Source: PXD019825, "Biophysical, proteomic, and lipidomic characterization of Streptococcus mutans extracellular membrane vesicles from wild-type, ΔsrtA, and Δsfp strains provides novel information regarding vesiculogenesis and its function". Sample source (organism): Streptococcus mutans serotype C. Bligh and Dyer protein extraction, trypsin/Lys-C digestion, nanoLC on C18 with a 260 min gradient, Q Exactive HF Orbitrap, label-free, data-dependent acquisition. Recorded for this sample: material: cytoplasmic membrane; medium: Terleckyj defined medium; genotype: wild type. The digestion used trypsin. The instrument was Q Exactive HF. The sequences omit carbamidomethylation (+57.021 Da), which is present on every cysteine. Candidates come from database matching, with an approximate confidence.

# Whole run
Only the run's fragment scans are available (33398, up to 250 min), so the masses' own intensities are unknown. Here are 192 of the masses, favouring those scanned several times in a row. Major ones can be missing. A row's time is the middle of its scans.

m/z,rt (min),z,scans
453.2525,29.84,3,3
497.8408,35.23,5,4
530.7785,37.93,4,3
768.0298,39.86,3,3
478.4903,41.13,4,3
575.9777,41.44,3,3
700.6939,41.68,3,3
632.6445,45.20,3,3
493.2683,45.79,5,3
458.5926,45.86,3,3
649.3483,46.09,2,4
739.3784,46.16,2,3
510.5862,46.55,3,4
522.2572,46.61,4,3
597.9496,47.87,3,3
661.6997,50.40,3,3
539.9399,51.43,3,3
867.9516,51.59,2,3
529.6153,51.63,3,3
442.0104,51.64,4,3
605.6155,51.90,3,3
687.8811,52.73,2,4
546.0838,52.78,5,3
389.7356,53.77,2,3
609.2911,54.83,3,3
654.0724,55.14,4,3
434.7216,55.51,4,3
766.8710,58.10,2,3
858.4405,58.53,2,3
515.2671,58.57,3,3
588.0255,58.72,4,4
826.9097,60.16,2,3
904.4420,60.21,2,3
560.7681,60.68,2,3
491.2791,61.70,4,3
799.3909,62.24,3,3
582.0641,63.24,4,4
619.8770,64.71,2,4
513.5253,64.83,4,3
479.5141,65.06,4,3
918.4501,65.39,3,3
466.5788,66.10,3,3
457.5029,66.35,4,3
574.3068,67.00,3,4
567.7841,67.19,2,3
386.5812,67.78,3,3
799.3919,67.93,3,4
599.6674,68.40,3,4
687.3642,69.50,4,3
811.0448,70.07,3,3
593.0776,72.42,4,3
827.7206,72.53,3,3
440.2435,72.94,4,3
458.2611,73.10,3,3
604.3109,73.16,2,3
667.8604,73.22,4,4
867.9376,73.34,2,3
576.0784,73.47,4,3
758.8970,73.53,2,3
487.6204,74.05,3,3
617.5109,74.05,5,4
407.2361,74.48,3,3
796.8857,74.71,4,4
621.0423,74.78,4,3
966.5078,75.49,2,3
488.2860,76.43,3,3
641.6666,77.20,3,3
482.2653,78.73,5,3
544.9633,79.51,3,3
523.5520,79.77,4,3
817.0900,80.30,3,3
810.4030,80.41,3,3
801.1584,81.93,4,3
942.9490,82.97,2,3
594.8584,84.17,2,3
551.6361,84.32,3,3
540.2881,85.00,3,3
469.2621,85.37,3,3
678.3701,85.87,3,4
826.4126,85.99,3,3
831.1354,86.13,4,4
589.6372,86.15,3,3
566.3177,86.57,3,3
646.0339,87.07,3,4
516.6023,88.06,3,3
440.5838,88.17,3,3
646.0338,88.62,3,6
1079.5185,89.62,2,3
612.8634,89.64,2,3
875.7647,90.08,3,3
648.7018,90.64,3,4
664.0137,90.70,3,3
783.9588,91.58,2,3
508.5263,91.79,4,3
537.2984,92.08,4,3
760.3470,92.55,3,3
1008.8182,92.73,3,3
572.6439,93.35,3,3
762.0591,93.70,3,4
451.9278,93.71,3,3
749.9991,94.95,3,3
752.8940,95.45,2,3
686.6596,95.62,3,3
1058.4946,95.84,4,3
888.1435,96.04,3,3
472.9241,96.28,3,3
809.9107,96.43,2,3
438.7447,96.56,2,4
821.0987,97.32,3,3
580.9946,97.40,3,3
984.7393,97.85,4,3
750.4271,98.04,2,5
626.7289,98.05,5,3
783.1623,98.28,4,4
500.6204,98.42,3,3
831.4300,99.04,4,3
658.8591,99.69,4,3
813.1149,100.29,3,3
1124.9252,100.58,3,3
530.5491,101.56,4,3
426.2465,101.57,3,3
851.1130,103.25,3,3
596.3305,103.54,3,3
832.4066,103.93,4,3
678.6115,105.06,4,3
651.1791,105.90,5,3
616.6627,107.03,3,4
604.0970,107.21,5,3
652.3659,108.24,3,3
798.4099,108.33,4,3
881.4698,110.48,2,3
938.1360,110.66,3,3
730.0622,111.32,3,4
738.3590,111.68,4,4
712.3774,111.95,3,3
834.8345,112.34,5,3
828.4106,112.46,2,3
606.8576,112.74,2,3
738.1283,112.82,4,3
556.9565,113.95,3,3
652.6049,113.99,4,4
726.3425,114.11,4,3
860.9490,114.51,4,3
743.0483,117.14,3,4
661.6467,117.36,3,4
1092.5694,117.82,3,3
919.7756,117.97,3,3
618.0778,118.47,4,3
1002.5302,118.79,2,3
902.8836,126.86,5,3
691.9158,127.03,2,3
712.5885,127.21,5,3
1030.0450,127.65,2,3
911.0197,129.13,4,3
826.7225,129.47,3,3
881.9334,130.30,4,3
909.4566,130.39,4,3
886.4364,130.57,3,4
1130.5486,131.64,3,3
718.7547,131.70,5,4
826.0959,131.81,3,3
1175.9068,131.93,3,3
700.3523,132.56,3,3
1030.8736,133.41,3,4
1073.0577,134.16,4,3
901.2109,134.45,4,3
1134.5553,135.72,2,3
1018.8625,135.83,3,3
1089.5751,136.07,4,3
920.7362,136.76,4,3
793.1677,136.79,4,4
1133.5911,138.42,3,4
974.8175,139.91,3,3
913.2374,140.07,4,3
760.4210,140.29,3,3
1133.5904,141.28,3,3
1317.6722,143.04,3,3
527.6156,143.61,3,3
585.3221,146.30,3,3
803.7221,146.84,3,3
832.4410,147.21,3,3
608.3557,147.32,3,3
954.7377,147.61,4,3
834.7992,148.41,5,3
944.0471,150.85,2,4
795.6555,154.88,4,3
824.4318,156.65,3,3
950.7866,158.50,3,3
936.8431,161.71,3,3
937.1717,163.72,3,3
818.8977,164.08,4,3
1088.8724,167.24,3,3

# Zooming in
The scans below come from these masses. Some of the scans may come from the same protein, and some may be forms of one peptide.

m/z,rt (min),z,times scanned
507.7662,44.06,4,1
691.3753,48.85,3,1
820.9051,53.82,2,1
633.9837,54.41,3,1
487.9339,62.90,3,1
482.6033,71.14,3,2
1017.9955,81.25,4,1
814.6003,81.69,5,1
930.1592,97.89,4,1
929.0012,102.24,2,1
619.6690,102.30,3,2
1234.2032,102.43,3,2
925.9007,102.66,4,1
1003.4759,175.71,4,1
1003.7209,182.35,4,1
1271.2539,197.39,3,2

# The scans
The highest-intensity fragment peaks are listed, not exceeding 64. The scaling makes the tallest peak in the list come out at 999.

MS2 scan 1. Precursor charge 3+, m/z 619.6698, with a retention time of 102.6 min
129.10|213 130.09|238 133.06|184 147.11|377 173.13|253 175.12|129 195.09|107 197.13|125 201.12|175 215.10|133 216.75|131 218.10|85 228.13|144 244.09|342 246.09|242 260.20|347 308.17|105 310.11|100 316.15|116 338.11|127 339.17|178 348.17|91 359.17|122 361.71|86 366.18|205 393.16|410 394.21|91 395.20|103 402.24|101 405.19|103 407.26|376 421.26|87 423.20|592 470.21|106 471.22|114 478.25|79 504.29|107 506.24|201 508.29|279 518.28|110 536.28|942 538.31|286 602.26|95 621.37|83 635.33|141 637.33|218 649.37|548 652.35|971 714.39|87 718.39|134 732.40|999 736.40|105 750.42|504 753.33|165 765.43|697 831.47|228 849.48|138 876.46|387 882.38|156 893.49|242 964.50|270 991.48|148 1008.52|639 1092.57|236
Potential peptides:
1. LDHGILTVDQINMFLK (confident)
From: NAD(P)H-dependent oxidoreductase (IGS65_002795, A0AAX1K3Y3)
Labelled peaks: 129.10: y(1)-H2O, 130.09: y(1)-NH3, 147.11: y(1), 195.09: internal-HG, 201.12: a(2), 215.10: internal-VD, 218.10: internal-NM-CO, 228.13: internal-IN, 244.09: internal-DQ, 246.09: internal-NM, 260.20: y(2), 308.17: internal-HGI, 310.11: internal-DHG, 316.15: internal-TVD, 348.17: b(3)-H2O, 359.17: internal-INM, 366.18: b(3), 393.16: internal-NMF, 395.20: a(4), 405.19: b(4)-H2O, 407.26: y(3), 421.26: internal-HGIL, 423.20: b(4), 471.22: internal-DQIN, 506.24: internal-INMF, 508.29: a(5), 518.28: b(5)-H2O, 536.28: b(5), 538.31: y(4), 621.37: a(6), 635.33: y(5)-NH3, 649.37: b(6), 652.35: y(5), 732.40: b(7)-H2O, 750.42: b(7), 765.43: y(6), 831.47: b(8)-H2O, 849.48: b(8), 876.46: y(7)-NH3, 893.49: y(7), 964.50: b(9), 991.48: y(8)-NH3, 1008.52: y(8), 1092.57: b(10)

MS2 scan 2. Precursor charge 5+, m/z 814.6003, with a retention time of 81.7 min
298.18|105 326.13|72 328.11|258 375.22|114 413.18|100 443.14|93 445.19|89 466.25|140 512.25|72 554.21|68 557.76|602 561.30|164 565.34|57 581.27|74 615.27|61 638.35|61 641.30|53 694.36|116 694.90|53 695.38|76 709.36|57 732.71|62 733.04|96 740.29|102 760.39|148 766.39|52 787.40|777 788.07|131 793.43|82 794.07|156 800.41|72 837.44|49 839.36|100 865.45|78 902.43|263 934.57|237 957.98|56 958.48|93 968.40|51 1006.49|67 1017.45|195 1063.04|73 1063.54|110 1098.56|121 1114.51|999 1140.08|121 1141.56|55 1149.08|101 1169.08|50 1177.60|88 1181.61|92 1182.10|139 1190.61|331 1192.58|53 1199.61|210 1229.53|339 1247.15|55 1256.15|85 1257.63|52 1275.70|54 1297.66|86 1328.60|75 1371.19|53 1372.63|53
Potential peptides:
1. LQKPKPIEPEDLDCNHPIATTITEVDPDDPEWVEK (confident)
From: NAD(P)H-dependent oxidoreductase (IGS65_002795, A0AAX1K3Y3)
Labelled peaks: 328.11: internal-DPD, 375.22: y(3), 413.18: internal-PEW, 443.14: internal-DPDD, 445.19: internal-TEVD, 512.25: internal-PEWV, 554.21: internal-PDDPE, 557.76: y(9)++, 561.30: y(4), 565.34: internal-PKPIE, 615.27: y(10)++, 638.35: b(11)++, 694.90: b(12)++, 732.71: b(19)+++, 733.04: b(19)+++ 13C, 740.29: internal-PDDPEW, 766.39: b(20)+++, 787.40: y(6), 902.43: y(7), 934.57: b(8), 957.98: b(16)++, 958.48: b(16)++ 13C, 1017.45: y(8), 1063.04: b(18)++, 1063.54: b(18)++ 13C, 1098.56: b(19)++, 1114.51: y(9), 1140.08: b(20)-H2O++, 1149.08: b(20)++, 1190.61: b(21)-H2O++, 1199.61: b(21)++, 1229.53: y(10), 1247.15: b(22)-H2O++, 1256.15: b(22)++, 1275.70: b(11), 1297.66: b(23)-H2O++, 1328.60: y(11), 1371.19: b(24)++

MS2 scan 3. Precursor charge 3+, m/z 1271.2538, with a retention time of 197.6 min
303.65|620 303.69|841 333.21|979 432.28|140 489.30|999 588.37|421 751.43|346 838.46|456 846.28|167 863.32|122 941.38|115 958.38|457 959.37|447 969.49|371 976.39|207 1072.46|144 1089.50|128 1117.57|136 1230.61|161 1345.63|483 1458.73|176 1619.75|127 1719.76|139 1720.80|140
Potential peptides:
1. EAFDDNGNIINQGTVDFLETCLDNFMSYVGVVSK (fairly confident)
From: NAD(P)H-dependent oxidoreductase (IGS65_002795, A0AAX1K3Y3)
Labelled peaks: 333.21: y(3), 432.28: y(4), 489.30: y(5), 588.37: y(6), 751.43: y(7), 838.46: y(8), 846.28: b(8)-NH3, 863.32: b(8), 958.38: b(9)-H2O, 959.37: b(9)-NH3, 969.49: y(9), 976.39: b(9), 1072.46: b(10)-NH3, 1230.61: y(11), 1345.63: y(12), 1458.73: y(13)

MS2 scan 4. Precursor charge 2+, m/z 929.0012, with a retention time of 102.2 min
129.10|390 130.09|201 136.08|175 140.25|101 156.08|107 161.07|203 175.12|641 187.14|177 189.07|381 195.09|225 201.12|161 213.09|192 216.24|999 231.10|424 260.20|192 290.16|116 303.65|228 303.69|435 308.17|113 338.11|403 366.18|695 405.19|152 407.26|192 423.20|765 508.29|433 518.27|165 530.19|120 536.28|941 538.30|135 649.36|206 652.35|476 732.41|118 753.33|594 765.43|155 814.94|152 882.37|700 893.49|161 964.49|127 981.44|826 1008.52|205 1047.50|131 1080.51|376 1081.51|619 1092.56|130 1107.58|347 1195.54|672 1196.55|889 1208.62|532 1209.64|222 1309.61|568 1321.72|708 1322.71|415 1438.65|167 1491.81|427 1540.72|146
Same neutral mass as scan 1, in a different charge state and at about the same time. Shared peaks include that scan's b(10), y(2), y(3), y(4), y(5), y(6), y(7) and y(8).
Potential peptides:
1. LDHGILTVDQINMFLK (confident)
From: NAD(P)H-dependent oxidoreductase (IGS65_002795, A0AAX1K3Y3)
Labelled peaks: 129.10: y(1)-H2O, 130.09: y(1)-NH3, 201.12: a(2), 260.20: y(2), 308.17: internal-HGI, 366.18: b(3), 405.19: b(4)-H2O, 407.26: y(3), 423.20: b(4), 508.29: a(5), 518.27: b(5)-H2O, 536.28: b(5), 538.30: y(4), 649.36: b(6), 652.35: y(5), 765.43: y(6), 814.94: y(14)++, 893.49: y(7), 964.49: b(9), 1008.52: y(8), 1092.56: b(10), 1107.58: y(9), 1208.62: y(10), 1321.72: y(11), 1491.81: y(13)
Apparently also in the isolation window: GMETELDVVEGMQFDR, charge 2, m/z 928.41; its peaks: 175.12: y(1), 189.07: b(2), 753.33: y(6), 882.37: y(7), 981.44: y(8), 1080.51: y(9)

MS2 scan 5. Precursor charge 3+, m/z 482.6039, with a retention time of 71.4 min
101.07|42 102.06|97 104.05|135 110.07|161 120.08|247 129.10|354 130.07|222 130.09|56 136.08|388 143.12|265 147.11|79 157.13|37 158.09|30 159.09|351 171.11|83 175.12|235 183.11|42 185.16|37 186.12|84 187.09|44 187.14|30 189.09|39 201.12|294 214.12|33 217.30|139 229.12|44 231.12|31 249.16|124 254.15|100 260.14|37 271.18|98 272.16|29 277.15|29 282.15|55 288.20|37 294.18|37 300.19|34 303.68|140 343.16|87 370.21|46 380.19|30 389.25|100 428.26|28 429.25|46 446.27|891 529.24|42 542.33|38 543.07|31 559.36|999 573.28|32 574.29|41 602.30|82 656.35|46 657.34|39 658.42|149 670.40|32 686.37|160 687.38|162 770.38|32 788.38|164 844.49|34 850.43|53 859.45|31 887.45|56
Potential peptides:
1. MKNVEWVIGTLR (confident)
From: NAD(P)H-dependent oxidoreductase (IGS65_002795, A0AAX1K3Y3)
Labelled peaks: 102.06: Imm-E, 104.05: Imm-M, 143.12: internal-IG-CO, 158.09: y(1)-NH3, 159.09: Imm-W, 171.11: internal-IG, 175.12: y(1), 186.12: y(3)-H2O++, 201.12: internal-VE-CO, 214.12: internal-NV, 229.12: internal-VE, 254.15: internal-IGT-H2O, 260.14: b(2), 271.18: y(2)-NH3, 272.16: internal-IGT, 288.20: y(2), 343.16: internal-NVE, 389.25: y(3), 428.26: y(4)-H2O, 429.25: y(4)-NH3, 446.27: y(4), 529.24: internal-NVEW, 542.33: y(5)-NH3, 559.36: y(5), 602.30: b(5), 658.42: y(6), 788.38: b(6), 859.45: a(7), 887.45: b(7)

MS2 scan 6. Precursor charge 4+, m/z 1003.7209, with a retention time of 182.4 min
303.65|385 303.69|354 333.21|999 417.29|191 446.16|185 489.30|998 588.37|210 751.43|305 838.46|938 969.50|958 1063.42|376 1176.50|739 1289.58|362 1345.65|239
Relative to scan 3, the neutral mass is about 200.11 Da heavier. Shared peaks include that scan's y(3), y(5), y(6), y(7), y(8), y(9) and y(12). Shifted by that mass: that scan's b(8) to 1063.42 (b(10) here), b(9) to 1176.50 (b(11) here).
Potential peptides:
1. AKEAFDDN(+0.98)GNIINQGTVDFLETCLDNFMSYVGVVSK (tentative)
2. AKEAFDDNGN(+0.98)IINQGTVDFLETCLDNFMSYVGVVSK (doubtful)
Positional isomers that this scan does not fully resolve.
From: NAD(P)H-dependent oxidoreductase (IGS65_002795, A0AAX1K3Y3), if the peptide is right
Labelled peaks for the leading candidate: 333.21: y(3), 489.30: y(5), 588.37: y(6), 751.43: y(7), 838.46: y(8), 969.50: y(9), 1063.42: b(10), 1176.50: b(11), 1289.58: b(12), 1345.65: y(12)

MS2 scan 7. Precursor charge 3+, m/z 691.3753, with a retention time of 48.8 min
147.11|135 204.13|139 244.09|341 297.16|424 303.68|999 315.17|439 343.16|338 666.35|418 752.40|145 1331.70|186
Potential peptides:
1. ADGVIIATPEHNHTITAALK (fairly confident)
From: NAD(P)H-dependent oxidoreductase (IGS65_002795, A0AAX1K3Y3)
Labelled peaks: 147.11: y(1), 244.09: b(3), 315.17: a(4), 343.16: b(4), 666.35: y(12)++, 752.40: y(14)++, 1331.70: y(12)

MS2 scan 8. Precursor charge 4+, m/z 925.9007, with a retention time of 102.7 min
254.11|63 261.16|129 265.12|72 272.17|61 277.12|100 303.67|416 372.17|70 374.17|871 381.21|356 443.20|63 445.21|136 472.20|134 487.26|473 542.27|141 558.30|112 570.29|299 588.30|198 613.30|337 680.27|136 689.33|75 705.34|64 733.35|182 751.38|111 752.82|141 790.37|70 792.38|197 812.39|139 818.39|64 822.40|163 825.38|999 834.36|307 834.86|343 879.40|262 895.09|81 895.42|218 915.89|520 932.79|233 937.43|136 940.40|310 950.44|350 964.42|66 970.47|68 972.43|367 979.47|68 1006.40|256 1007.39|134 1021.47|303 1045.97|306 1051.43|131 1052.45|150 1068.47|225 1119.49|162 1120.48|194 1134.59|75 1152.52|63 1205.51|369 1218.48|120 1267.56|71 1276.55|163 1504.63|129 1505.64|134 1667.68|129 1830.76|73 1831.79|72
Potential peptides:
1. AMPFELTYADDNNQFLYYNNAHQDPDTMYAK (fairly confident)
From: NAD(P)H-dependent oxidoreductase (IGS65_002795, A0AAX1K3Y3)
Labelled peaks: 374.17: internal-PFE, 381.21: y(3), 487.26: internal-PFEL, 588.30: internal-PFELT, 613.30: y(5), 689.33: b(6), 752.82: y(13)++, 790.37: b(7), 825.38: y(7), 834.36: y(14)++, 834.86: y(14)++ 13C, 915.89: y(15)++, 940.40: y(8), 972.43: y(16)++, 1045.97: y(17)++, 1051.43: y(9)-NH3, 1068.47: y(9), 1205.51: y(10), 1276.55: y(11), 1504.63: y(13), 1505.64: y(13) 13C, 1667.68: y(14), 1830.76: y(15)

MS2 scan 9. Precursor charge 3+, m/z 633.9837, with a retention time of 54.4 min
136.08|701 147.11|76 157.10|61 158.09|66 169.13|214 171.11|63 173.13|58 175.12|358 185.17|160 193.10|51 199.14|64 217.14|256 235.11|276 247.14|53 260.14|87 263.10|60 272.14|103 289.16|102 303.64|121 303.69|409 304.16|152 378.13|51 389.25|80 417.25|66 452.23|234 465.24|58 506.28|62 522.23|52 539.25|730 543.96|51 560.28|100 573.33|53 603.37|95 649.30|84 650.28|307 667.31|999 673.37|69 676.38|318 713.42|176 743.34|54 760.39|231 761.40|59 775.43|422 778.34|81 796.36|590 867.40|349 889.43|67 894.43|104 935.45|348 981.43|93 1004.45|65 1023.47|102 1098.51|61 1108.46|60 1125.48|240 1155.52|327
Potential peptides:
1. MKFVGLVGSNAEQSYNR (confident)
From: NAD(P)H-dependent oxidoreductase (IGS65_002795, A0AAX1K3Y3)
Labelled peaks: 136.08: Imm-Y, 157.10: internal-VG, 158.09: y(1)-NH3, 175.12: y(1), 247.14: internal-FV, 260.14: b(2), 272.14: y(2)-NH3, 289.16: y(2), 304.16: internal-FVG, 417.25: internal-FVGL, 452.23: y(3), 506.28: b(4), 522.23: y(4)-NH3, 539.25: y(4), 649.30: y(5)-H2O, 650.28: y(5)-NH3, 667.31: y(5), 676.38: b(6), 778.34: y(6)-H2O, 796.36: y(6), 867.40: y(7), 981.43: y(8), 1108.46: y(10)-NH3, 1125.48: y(10)
Apparently also in the isolation window: LGYCGDTEILK, charge 2, m/z 634.81; its peaks: 147.11: y(1), 171.11: b(2), 603.37: y(5), 935.45: y(8), 1098.51: y(9), 1155.52: y(10)

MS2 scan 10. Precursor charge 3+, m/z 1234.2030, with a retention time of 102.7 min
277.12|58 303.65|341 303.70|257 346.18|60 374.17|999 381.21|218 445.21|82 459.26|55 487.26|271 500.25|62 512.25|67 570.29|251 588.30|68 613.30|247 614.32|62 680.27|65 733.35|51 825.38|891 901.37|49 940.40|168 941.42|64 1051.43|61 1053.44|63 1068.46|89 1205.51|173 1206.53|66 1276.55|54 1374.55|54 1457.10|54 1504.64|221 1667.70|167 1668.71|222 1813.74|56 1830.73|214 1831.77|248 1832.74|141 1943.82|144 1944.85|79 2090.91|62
The same neutral mass as scan 8, in a different charge state and at about the same time. The peaks in common include that scan's y(7), y(8), y(9), y(10), y(11), y(13), y(14) and y(15).
Potential peptides:
1. AMPFELTYADDNNQFLYYNNAHQDPDTMYAK (fairly confident)
From: NAD(P)H-dependent oxidoreductase (IGS65_002795, A0AAX1K3Y3)
Labelled peaks: 374.17: internal-PFE, 381.21: y(3), 512.25: y(4), 588.30: internal-PFELT, 613.30: y(5), 825.38: y(7), 940.40: y(8), 1051.43: y(9)-NH3, 1068.46: y(9), 1205.51: y(10), 1276.55: y(11), 1504.64: y(13), 1667.70: y(14), 1668.71: y(14) 13C, 1813.74: y(15)-NH3, 1830.73: y(15), 1943.82: y(16), 2090.91: y(17)

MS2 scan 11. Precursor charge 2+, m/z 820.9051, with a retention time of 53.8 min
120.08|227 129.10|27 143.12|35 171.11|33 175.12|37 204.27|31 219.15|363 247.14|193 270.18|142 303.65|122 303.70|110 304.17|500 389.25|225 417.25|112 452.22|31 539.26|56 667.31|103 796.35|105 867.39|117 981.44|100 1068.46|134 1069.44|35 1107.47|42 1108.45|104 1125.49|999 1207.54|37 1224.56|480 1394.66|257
Compared with scan 9, this peptide measures about 259.13 Da lighter. The peaks in common include that scan's y(1), y(3), y(4), y(5), y(6), y(7), y(8) and y(10). Shifted by that mass: scan 9's b(4) to 247.14 (b(2) here), b(6) to 417.25 (b(4) here).
Potential peptides:
1. FVGLVGSNAEQSYNR (confident)
From: NAD(P)H-dependent oxidoreductase (IGS65_002795, A0AAX1K3Y3)
Labelled peaks: 120.08: Imm-F, 143.12: internal-GL-CO, 171.11: internal-GL, 175.12: y(1), 219.15: a(2), 247.14: b(2), 270.18: internal-VGL, 304.17: b(3), 389.25: a(4), 417.25: b(4), 452.22: y(3), 539.26: y(4), 667.31: y(5), 796.35: y(6), 867.39: y(7), 981.44: y(8), 1068.46: y(9), 1107.47: y(10)-H2O, 1108.45: y(10)-NH3, 1125.49: y(10), 1207.54: y(11)-NH3, 1224.56: y(11), 1394.66: y(13)

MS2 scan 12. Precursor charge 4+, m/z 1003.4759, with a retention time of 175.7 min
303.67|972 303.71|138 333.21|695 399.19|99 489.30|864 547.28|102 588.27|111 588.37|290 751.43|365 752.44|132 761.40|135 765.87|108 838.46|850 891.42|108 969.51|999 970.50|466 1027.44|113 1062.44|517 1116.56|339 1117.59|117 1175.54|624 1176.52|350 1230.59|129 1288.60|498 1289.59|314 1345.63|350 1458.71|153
Compared with scan 3, the neutral mass is about 199.13 Da heavier. Shared peaks include scan 3's y(5), y(6), y(7), y(8), y(9), y(11), y(12) and y(13). Shifted by that mass: scan 3's b(8) to 1062.44 (b(10) here), b(9) to 1175.54 (b(11) here).
Potential peptides:
1. AKEAFDDNGNIINQGTVDFLETCLDNFMSYVGVVSK (fairly confident)
From: NAD(P)H-dependent oxidoreductase (IGS65_002795, A0AAX1K3Y3)
Labelled peaks: 333.21: y(3), 399.19: internal-NGNI, 489.30: y(5), 547.28: b(5), 588.27: b(11)++, 588.37: y(6), 751.43: y(7), 765.87: b(14)++, 838.46: y(8), 969.51: y(9), 1062.44: b(10), 1116.56: y(10), 1175.54: b(11), 1230.59: y(11), 1288.60: b(12), 1345.63: y(12), 1458.71: y(13)

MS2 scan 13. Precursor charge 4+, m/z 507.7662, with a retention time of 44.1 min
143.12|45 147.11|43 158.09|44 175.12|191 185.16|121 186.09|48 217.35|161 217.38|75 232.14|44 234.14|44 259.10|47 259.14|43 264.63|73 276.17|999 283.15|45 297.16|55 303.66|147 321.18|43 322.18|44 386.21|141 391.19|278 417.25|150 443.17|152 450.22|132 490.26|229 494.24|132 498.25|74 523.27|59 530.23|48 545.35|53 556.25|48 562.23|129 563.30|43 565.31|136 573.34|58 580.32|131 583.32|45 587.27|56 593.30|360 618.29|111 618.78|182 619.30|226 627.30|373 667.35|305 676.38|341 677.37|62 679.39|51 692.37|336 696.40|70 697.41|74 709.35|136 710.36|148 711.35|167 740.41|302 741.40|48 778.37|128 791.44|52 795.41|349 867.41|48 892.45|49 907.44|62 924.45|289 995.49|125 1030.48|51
Compared with scan 9, the neutral mass is about 128.11 Da heavier. The peaks in common include that scan's b(6). Shifted by that mass: that scan's y(3) to 580.32 (y(4) here), y(4) to 667.35 (y(5) here), y(5) to 795.41 (y(6) here), y(6) to 924.45 (y(7) here), y(7) to 995.49 (y(8) here).
Potential peptides:
1. MKFVGLVGSNAEQSYNRK (confident)
From: NAD(P)H-dependent oxidoreductase (IGS65_002795, A0AAX1K3Y3)
Labelled peaks: 147.11: y(1), 259.10: internal-GSN, 417.25: y(3), 498.25: y(8)++, 563.30: b(5), 580.32: y(4), 618.29: y(11)-H2O++, 618.78: y(11)-NH3++, 627.30: y(11)++, 667.35: y(5), 676.38: b(6), 778.37: y(6)-NH3, 795.41: y(6), 907.44: y(7)-NH3, 924.45: y(7), 995.49: y(8)

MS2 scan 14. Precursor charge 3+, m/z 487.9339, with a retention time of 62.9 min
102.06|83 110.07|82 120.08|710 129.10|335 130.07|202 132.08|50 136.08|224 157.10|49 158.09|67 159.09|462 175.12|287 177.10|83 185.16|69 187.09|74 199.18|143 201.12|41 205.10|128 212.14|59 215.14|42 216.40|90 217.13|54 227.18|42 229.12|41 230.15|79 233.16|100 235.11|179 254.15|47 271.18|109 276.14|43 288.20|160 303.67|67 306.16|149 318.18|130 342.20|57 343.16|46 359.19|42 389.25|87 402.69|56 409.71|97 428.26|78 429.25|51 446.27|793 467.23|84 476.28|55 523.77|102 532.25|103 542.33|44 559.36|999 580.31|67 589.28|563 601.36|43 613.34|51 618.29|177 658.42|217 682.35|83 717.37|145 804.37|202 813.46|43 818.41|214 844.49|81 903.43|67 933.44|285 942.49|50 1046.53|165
Relative to scan 5, this peptide measures about 15.99 Da heavier. Shared peaks include scan 5's y(1), y(2), y(3), y(4), y(5) and y(6). Shifted by that mass: scan 5's b(2) to 276.14, b(5) to 618.29, b(6) to 804.37, b(7) to 903.43.
Potential peptides:
1. M(+15.99)KNVEWVIGTLR (confident)
From: NAD(P)H-dependent oxidoreductase (IGS65_002795, A0AAX1K3Y3)
Labelled peaks: 102.06: Imm-E, 158.09: y(1)-NH3, 159.09: Imm-W, 175.12: y(1), 201.12: internal-VE-CO, 212.14: b(2)-CH4SO, 215.14: internal-TL, 229.12: internal-VE, 271.18: y(2)-NH3, 276.14: b(2), 288.20: y(2), 343.16: internal-NVE, 389.25: y(3), 402.69: b(6)++, 428.26: y(4)-H2O, 429.25: y(4)-NH3, 446.27: y(4), 542.33: y(5)-NH3, 559.36: y(5), 618.29: b(5), 658.42: y(6), 804.37: b(6), 903.43: b(7)
Apparently also in the isolation window: VGFLLDTKGPEMR, charge 3, m/z 488.26; its peaks: 157.10: b(2), 306.16: y(2), 532.25: y(4), 589.28: y(5), 717.37: y(6), 818.41: y(7), 933.44: y(8), 1046.53: y(9)

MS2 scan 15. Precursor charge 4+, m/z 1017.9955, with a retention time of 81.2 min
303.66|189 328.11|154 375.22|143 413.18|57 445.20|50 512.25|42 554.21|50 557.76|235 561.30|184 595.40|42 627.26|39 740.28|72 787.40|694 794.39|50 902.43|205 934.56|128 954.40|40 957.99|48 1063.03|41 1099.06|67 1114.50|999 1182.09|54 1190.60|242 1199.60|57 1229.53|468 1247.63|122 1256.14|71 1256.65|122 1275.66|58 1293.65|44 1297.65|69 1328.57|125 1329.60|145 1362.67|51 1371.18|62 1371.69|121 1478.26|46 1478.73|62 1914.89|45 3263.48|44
The same neutral mass as scan 2, at another charge and at about the same time. Shared peaks include that scan's b(24)++, y(3), y(4), y(6), y(7), y(9), y(9)++ and y(10).
Potential peptides:
1. LQKPKPIEPEDLDCNHPIATTITEVDPDDPEWVEK (fairly confident)
From: NAD(P)H-dependent oxidoreductase (IGS65_002795, A0AAX1K3Y3)
Labelled peaks: 328.11: internal-DPD, 375.22: y(3), 413.18: internal-PEW, 512.25: internal-PEWV, 554.21: internal-PDDPE, 557.76: y(9)++, 561.30: y(4), 595.40: b(5), 740.28: internal-PDDPEW, 787.40: y(6), 902.43: y(7), 934.56: b(8), 957.99: b(16)++, 1063.03: b(18)++, 1114.50: y(9), 1190.60: b(21)-H2O++, 1199.60: b(21)++, 1229.53: y(10), 1247.63: b(22)-NH3++, 1256.14: b(22)++, 1256.65: b(22)++ 13C, 1297.65: b(23)-H2O++, 1362.67: b(24)-NH3++, 1371.18: b(24)++, 1478.26: b(26)++

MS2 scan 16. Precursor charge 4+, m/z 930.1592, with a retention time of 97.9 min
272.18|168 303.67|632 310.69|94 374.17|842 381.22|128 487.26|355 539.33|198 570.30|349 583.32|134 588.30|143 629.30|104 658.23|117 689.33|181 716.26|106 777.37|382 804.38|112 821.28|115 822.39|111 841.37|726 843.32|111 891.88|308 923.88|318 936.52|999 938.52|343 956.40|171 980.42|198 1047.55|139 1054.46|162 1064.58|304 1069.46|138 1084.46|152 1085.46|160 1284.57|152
Potential peptides:
1. AMPFELTYADDNNQFLYYNNAHQDPDTM(+15.99)YAK with an M+1 precursor (leaning)
From: NAD(P)H-dependent oxidoreductase (IGS65_002795, A0AAX1K3Y3), if the peptide is right
Labelled peaks: 374.17: internal-PFE, 381.22: y(3), 487.26: internal-PFEL, 588.30: internal-PFELT, 629.30: y(5), 689.33: b(6), 777.37: y(7)-CH4SO, 841.37: y(7), 891.88: y(15)-CH4SO++, 923.88: y(15)++, 956.40: y(8), 980.42: y(16)++, 1084.46: y(9)

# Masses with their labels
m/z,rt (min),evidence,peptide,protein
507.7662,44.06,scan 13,MKFVGLVGSNAEQSYNRK,NAD(P)H-dependent oxidoreductase (A0AAX1K3Y3)
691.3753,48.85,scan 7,ADGVIIATPEHNHTITAALK,NAD(P)H-dependent oxidoreductase (A0AAX1K3Y3)
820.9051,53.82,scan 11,FVGLVGSNAEQSYNR,NAD(P)H-dependent oxidoreductase (A0AAX1K3Y3)
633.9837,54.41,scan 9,MKFVGLVGSNAEQSYNR,NAD(P)H-dependent oxidoreductase (A0AAX1K3Y3)
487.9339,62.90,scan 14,M(+15.99)KNVEWVIGTLR,NAD(P)H-dependent oxidoreductase (A0AAX1K3Y3)
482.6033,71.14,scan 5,MKNVEWVIGTLR,NAD(P)H-dependent oxidoreductase (A0AAX1K3Y3)
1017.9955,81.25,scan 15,LQKPKPIEPEDLDCNHPIATTITEVDPDDPEWVEK,NAD(P)H-dependent oxidoreductase (A0AAX1K3Y3)
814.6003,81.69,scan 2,LQKPKPIEPEDLDCNHPIATTITEVDPDDPEWVEK,NAD(P)H-dependent oxidoreductase (A0AAX1K3Y3)
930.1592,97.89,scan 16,AMPFELTYADDNNQFLYYNNAHQDPDTM(+15.99)YAK with an M+1 precursor (uncertain),"NAD(P)H-dependent oxidoreductase (A0AAX1K3Y3), if the peptide is right"
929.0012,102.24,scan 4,LDHGILTVDQINMFLK,NAD(P)H-dependent oxidoreductase (A0AAX1K3Y3)
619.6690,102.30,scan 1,LDHGILTVDQINMFLK,NAD(P)H-dependent oxidoreductase (A0AAX1K3Y3)
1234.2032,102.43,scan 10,AMPFELTYADDNNQFLYYNNAHQDPDTMYAK,NAD(P)H-dependent oxidoreductase (A0AAX1K3Y3)
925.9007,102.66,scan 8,AMPFELTYADDNNQFLYYNNAHQDPDTMYAK,NAD(P)H-dependent oxidoreductase (A0AAX1K3Y3)
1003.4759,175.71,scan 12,AKEAFDDNGNIINQGTVDFLETCLDNFMSYVGVVSK,NAD(P)H-dependent oxidoreductase (A0AAX1K3Y3)
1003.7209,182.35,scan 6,AKEAFDDN(+0.98)GNIINQGTVDFLETCLDNFMSYVGVVSK (uncertain),"NAD(P)H-dependent oxidoreductase (A0AAX1K3Y3), if the peptide is right"
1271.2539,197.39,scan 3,EAFDDNGNIINQGTVDFLETCLDNFMSYVGVVSK,NAD(P)H-dependent oxidoreductase (A0AAX1K3Y3)

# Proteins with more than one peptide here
- Scans 1, 2, 3, 4, 5, 7, 8, 9, 10, 11, 12, 13, 14 and 15: 10 peptides of NAD(P)H-dependent oxidoreductase (IGS65_002795, A0AAX1K3Y3). These scans cover residues 1-18, 66-85, 146-216, 232-278 and 300-311 of its 418 residues. Scans 6 and 16 may belong here too.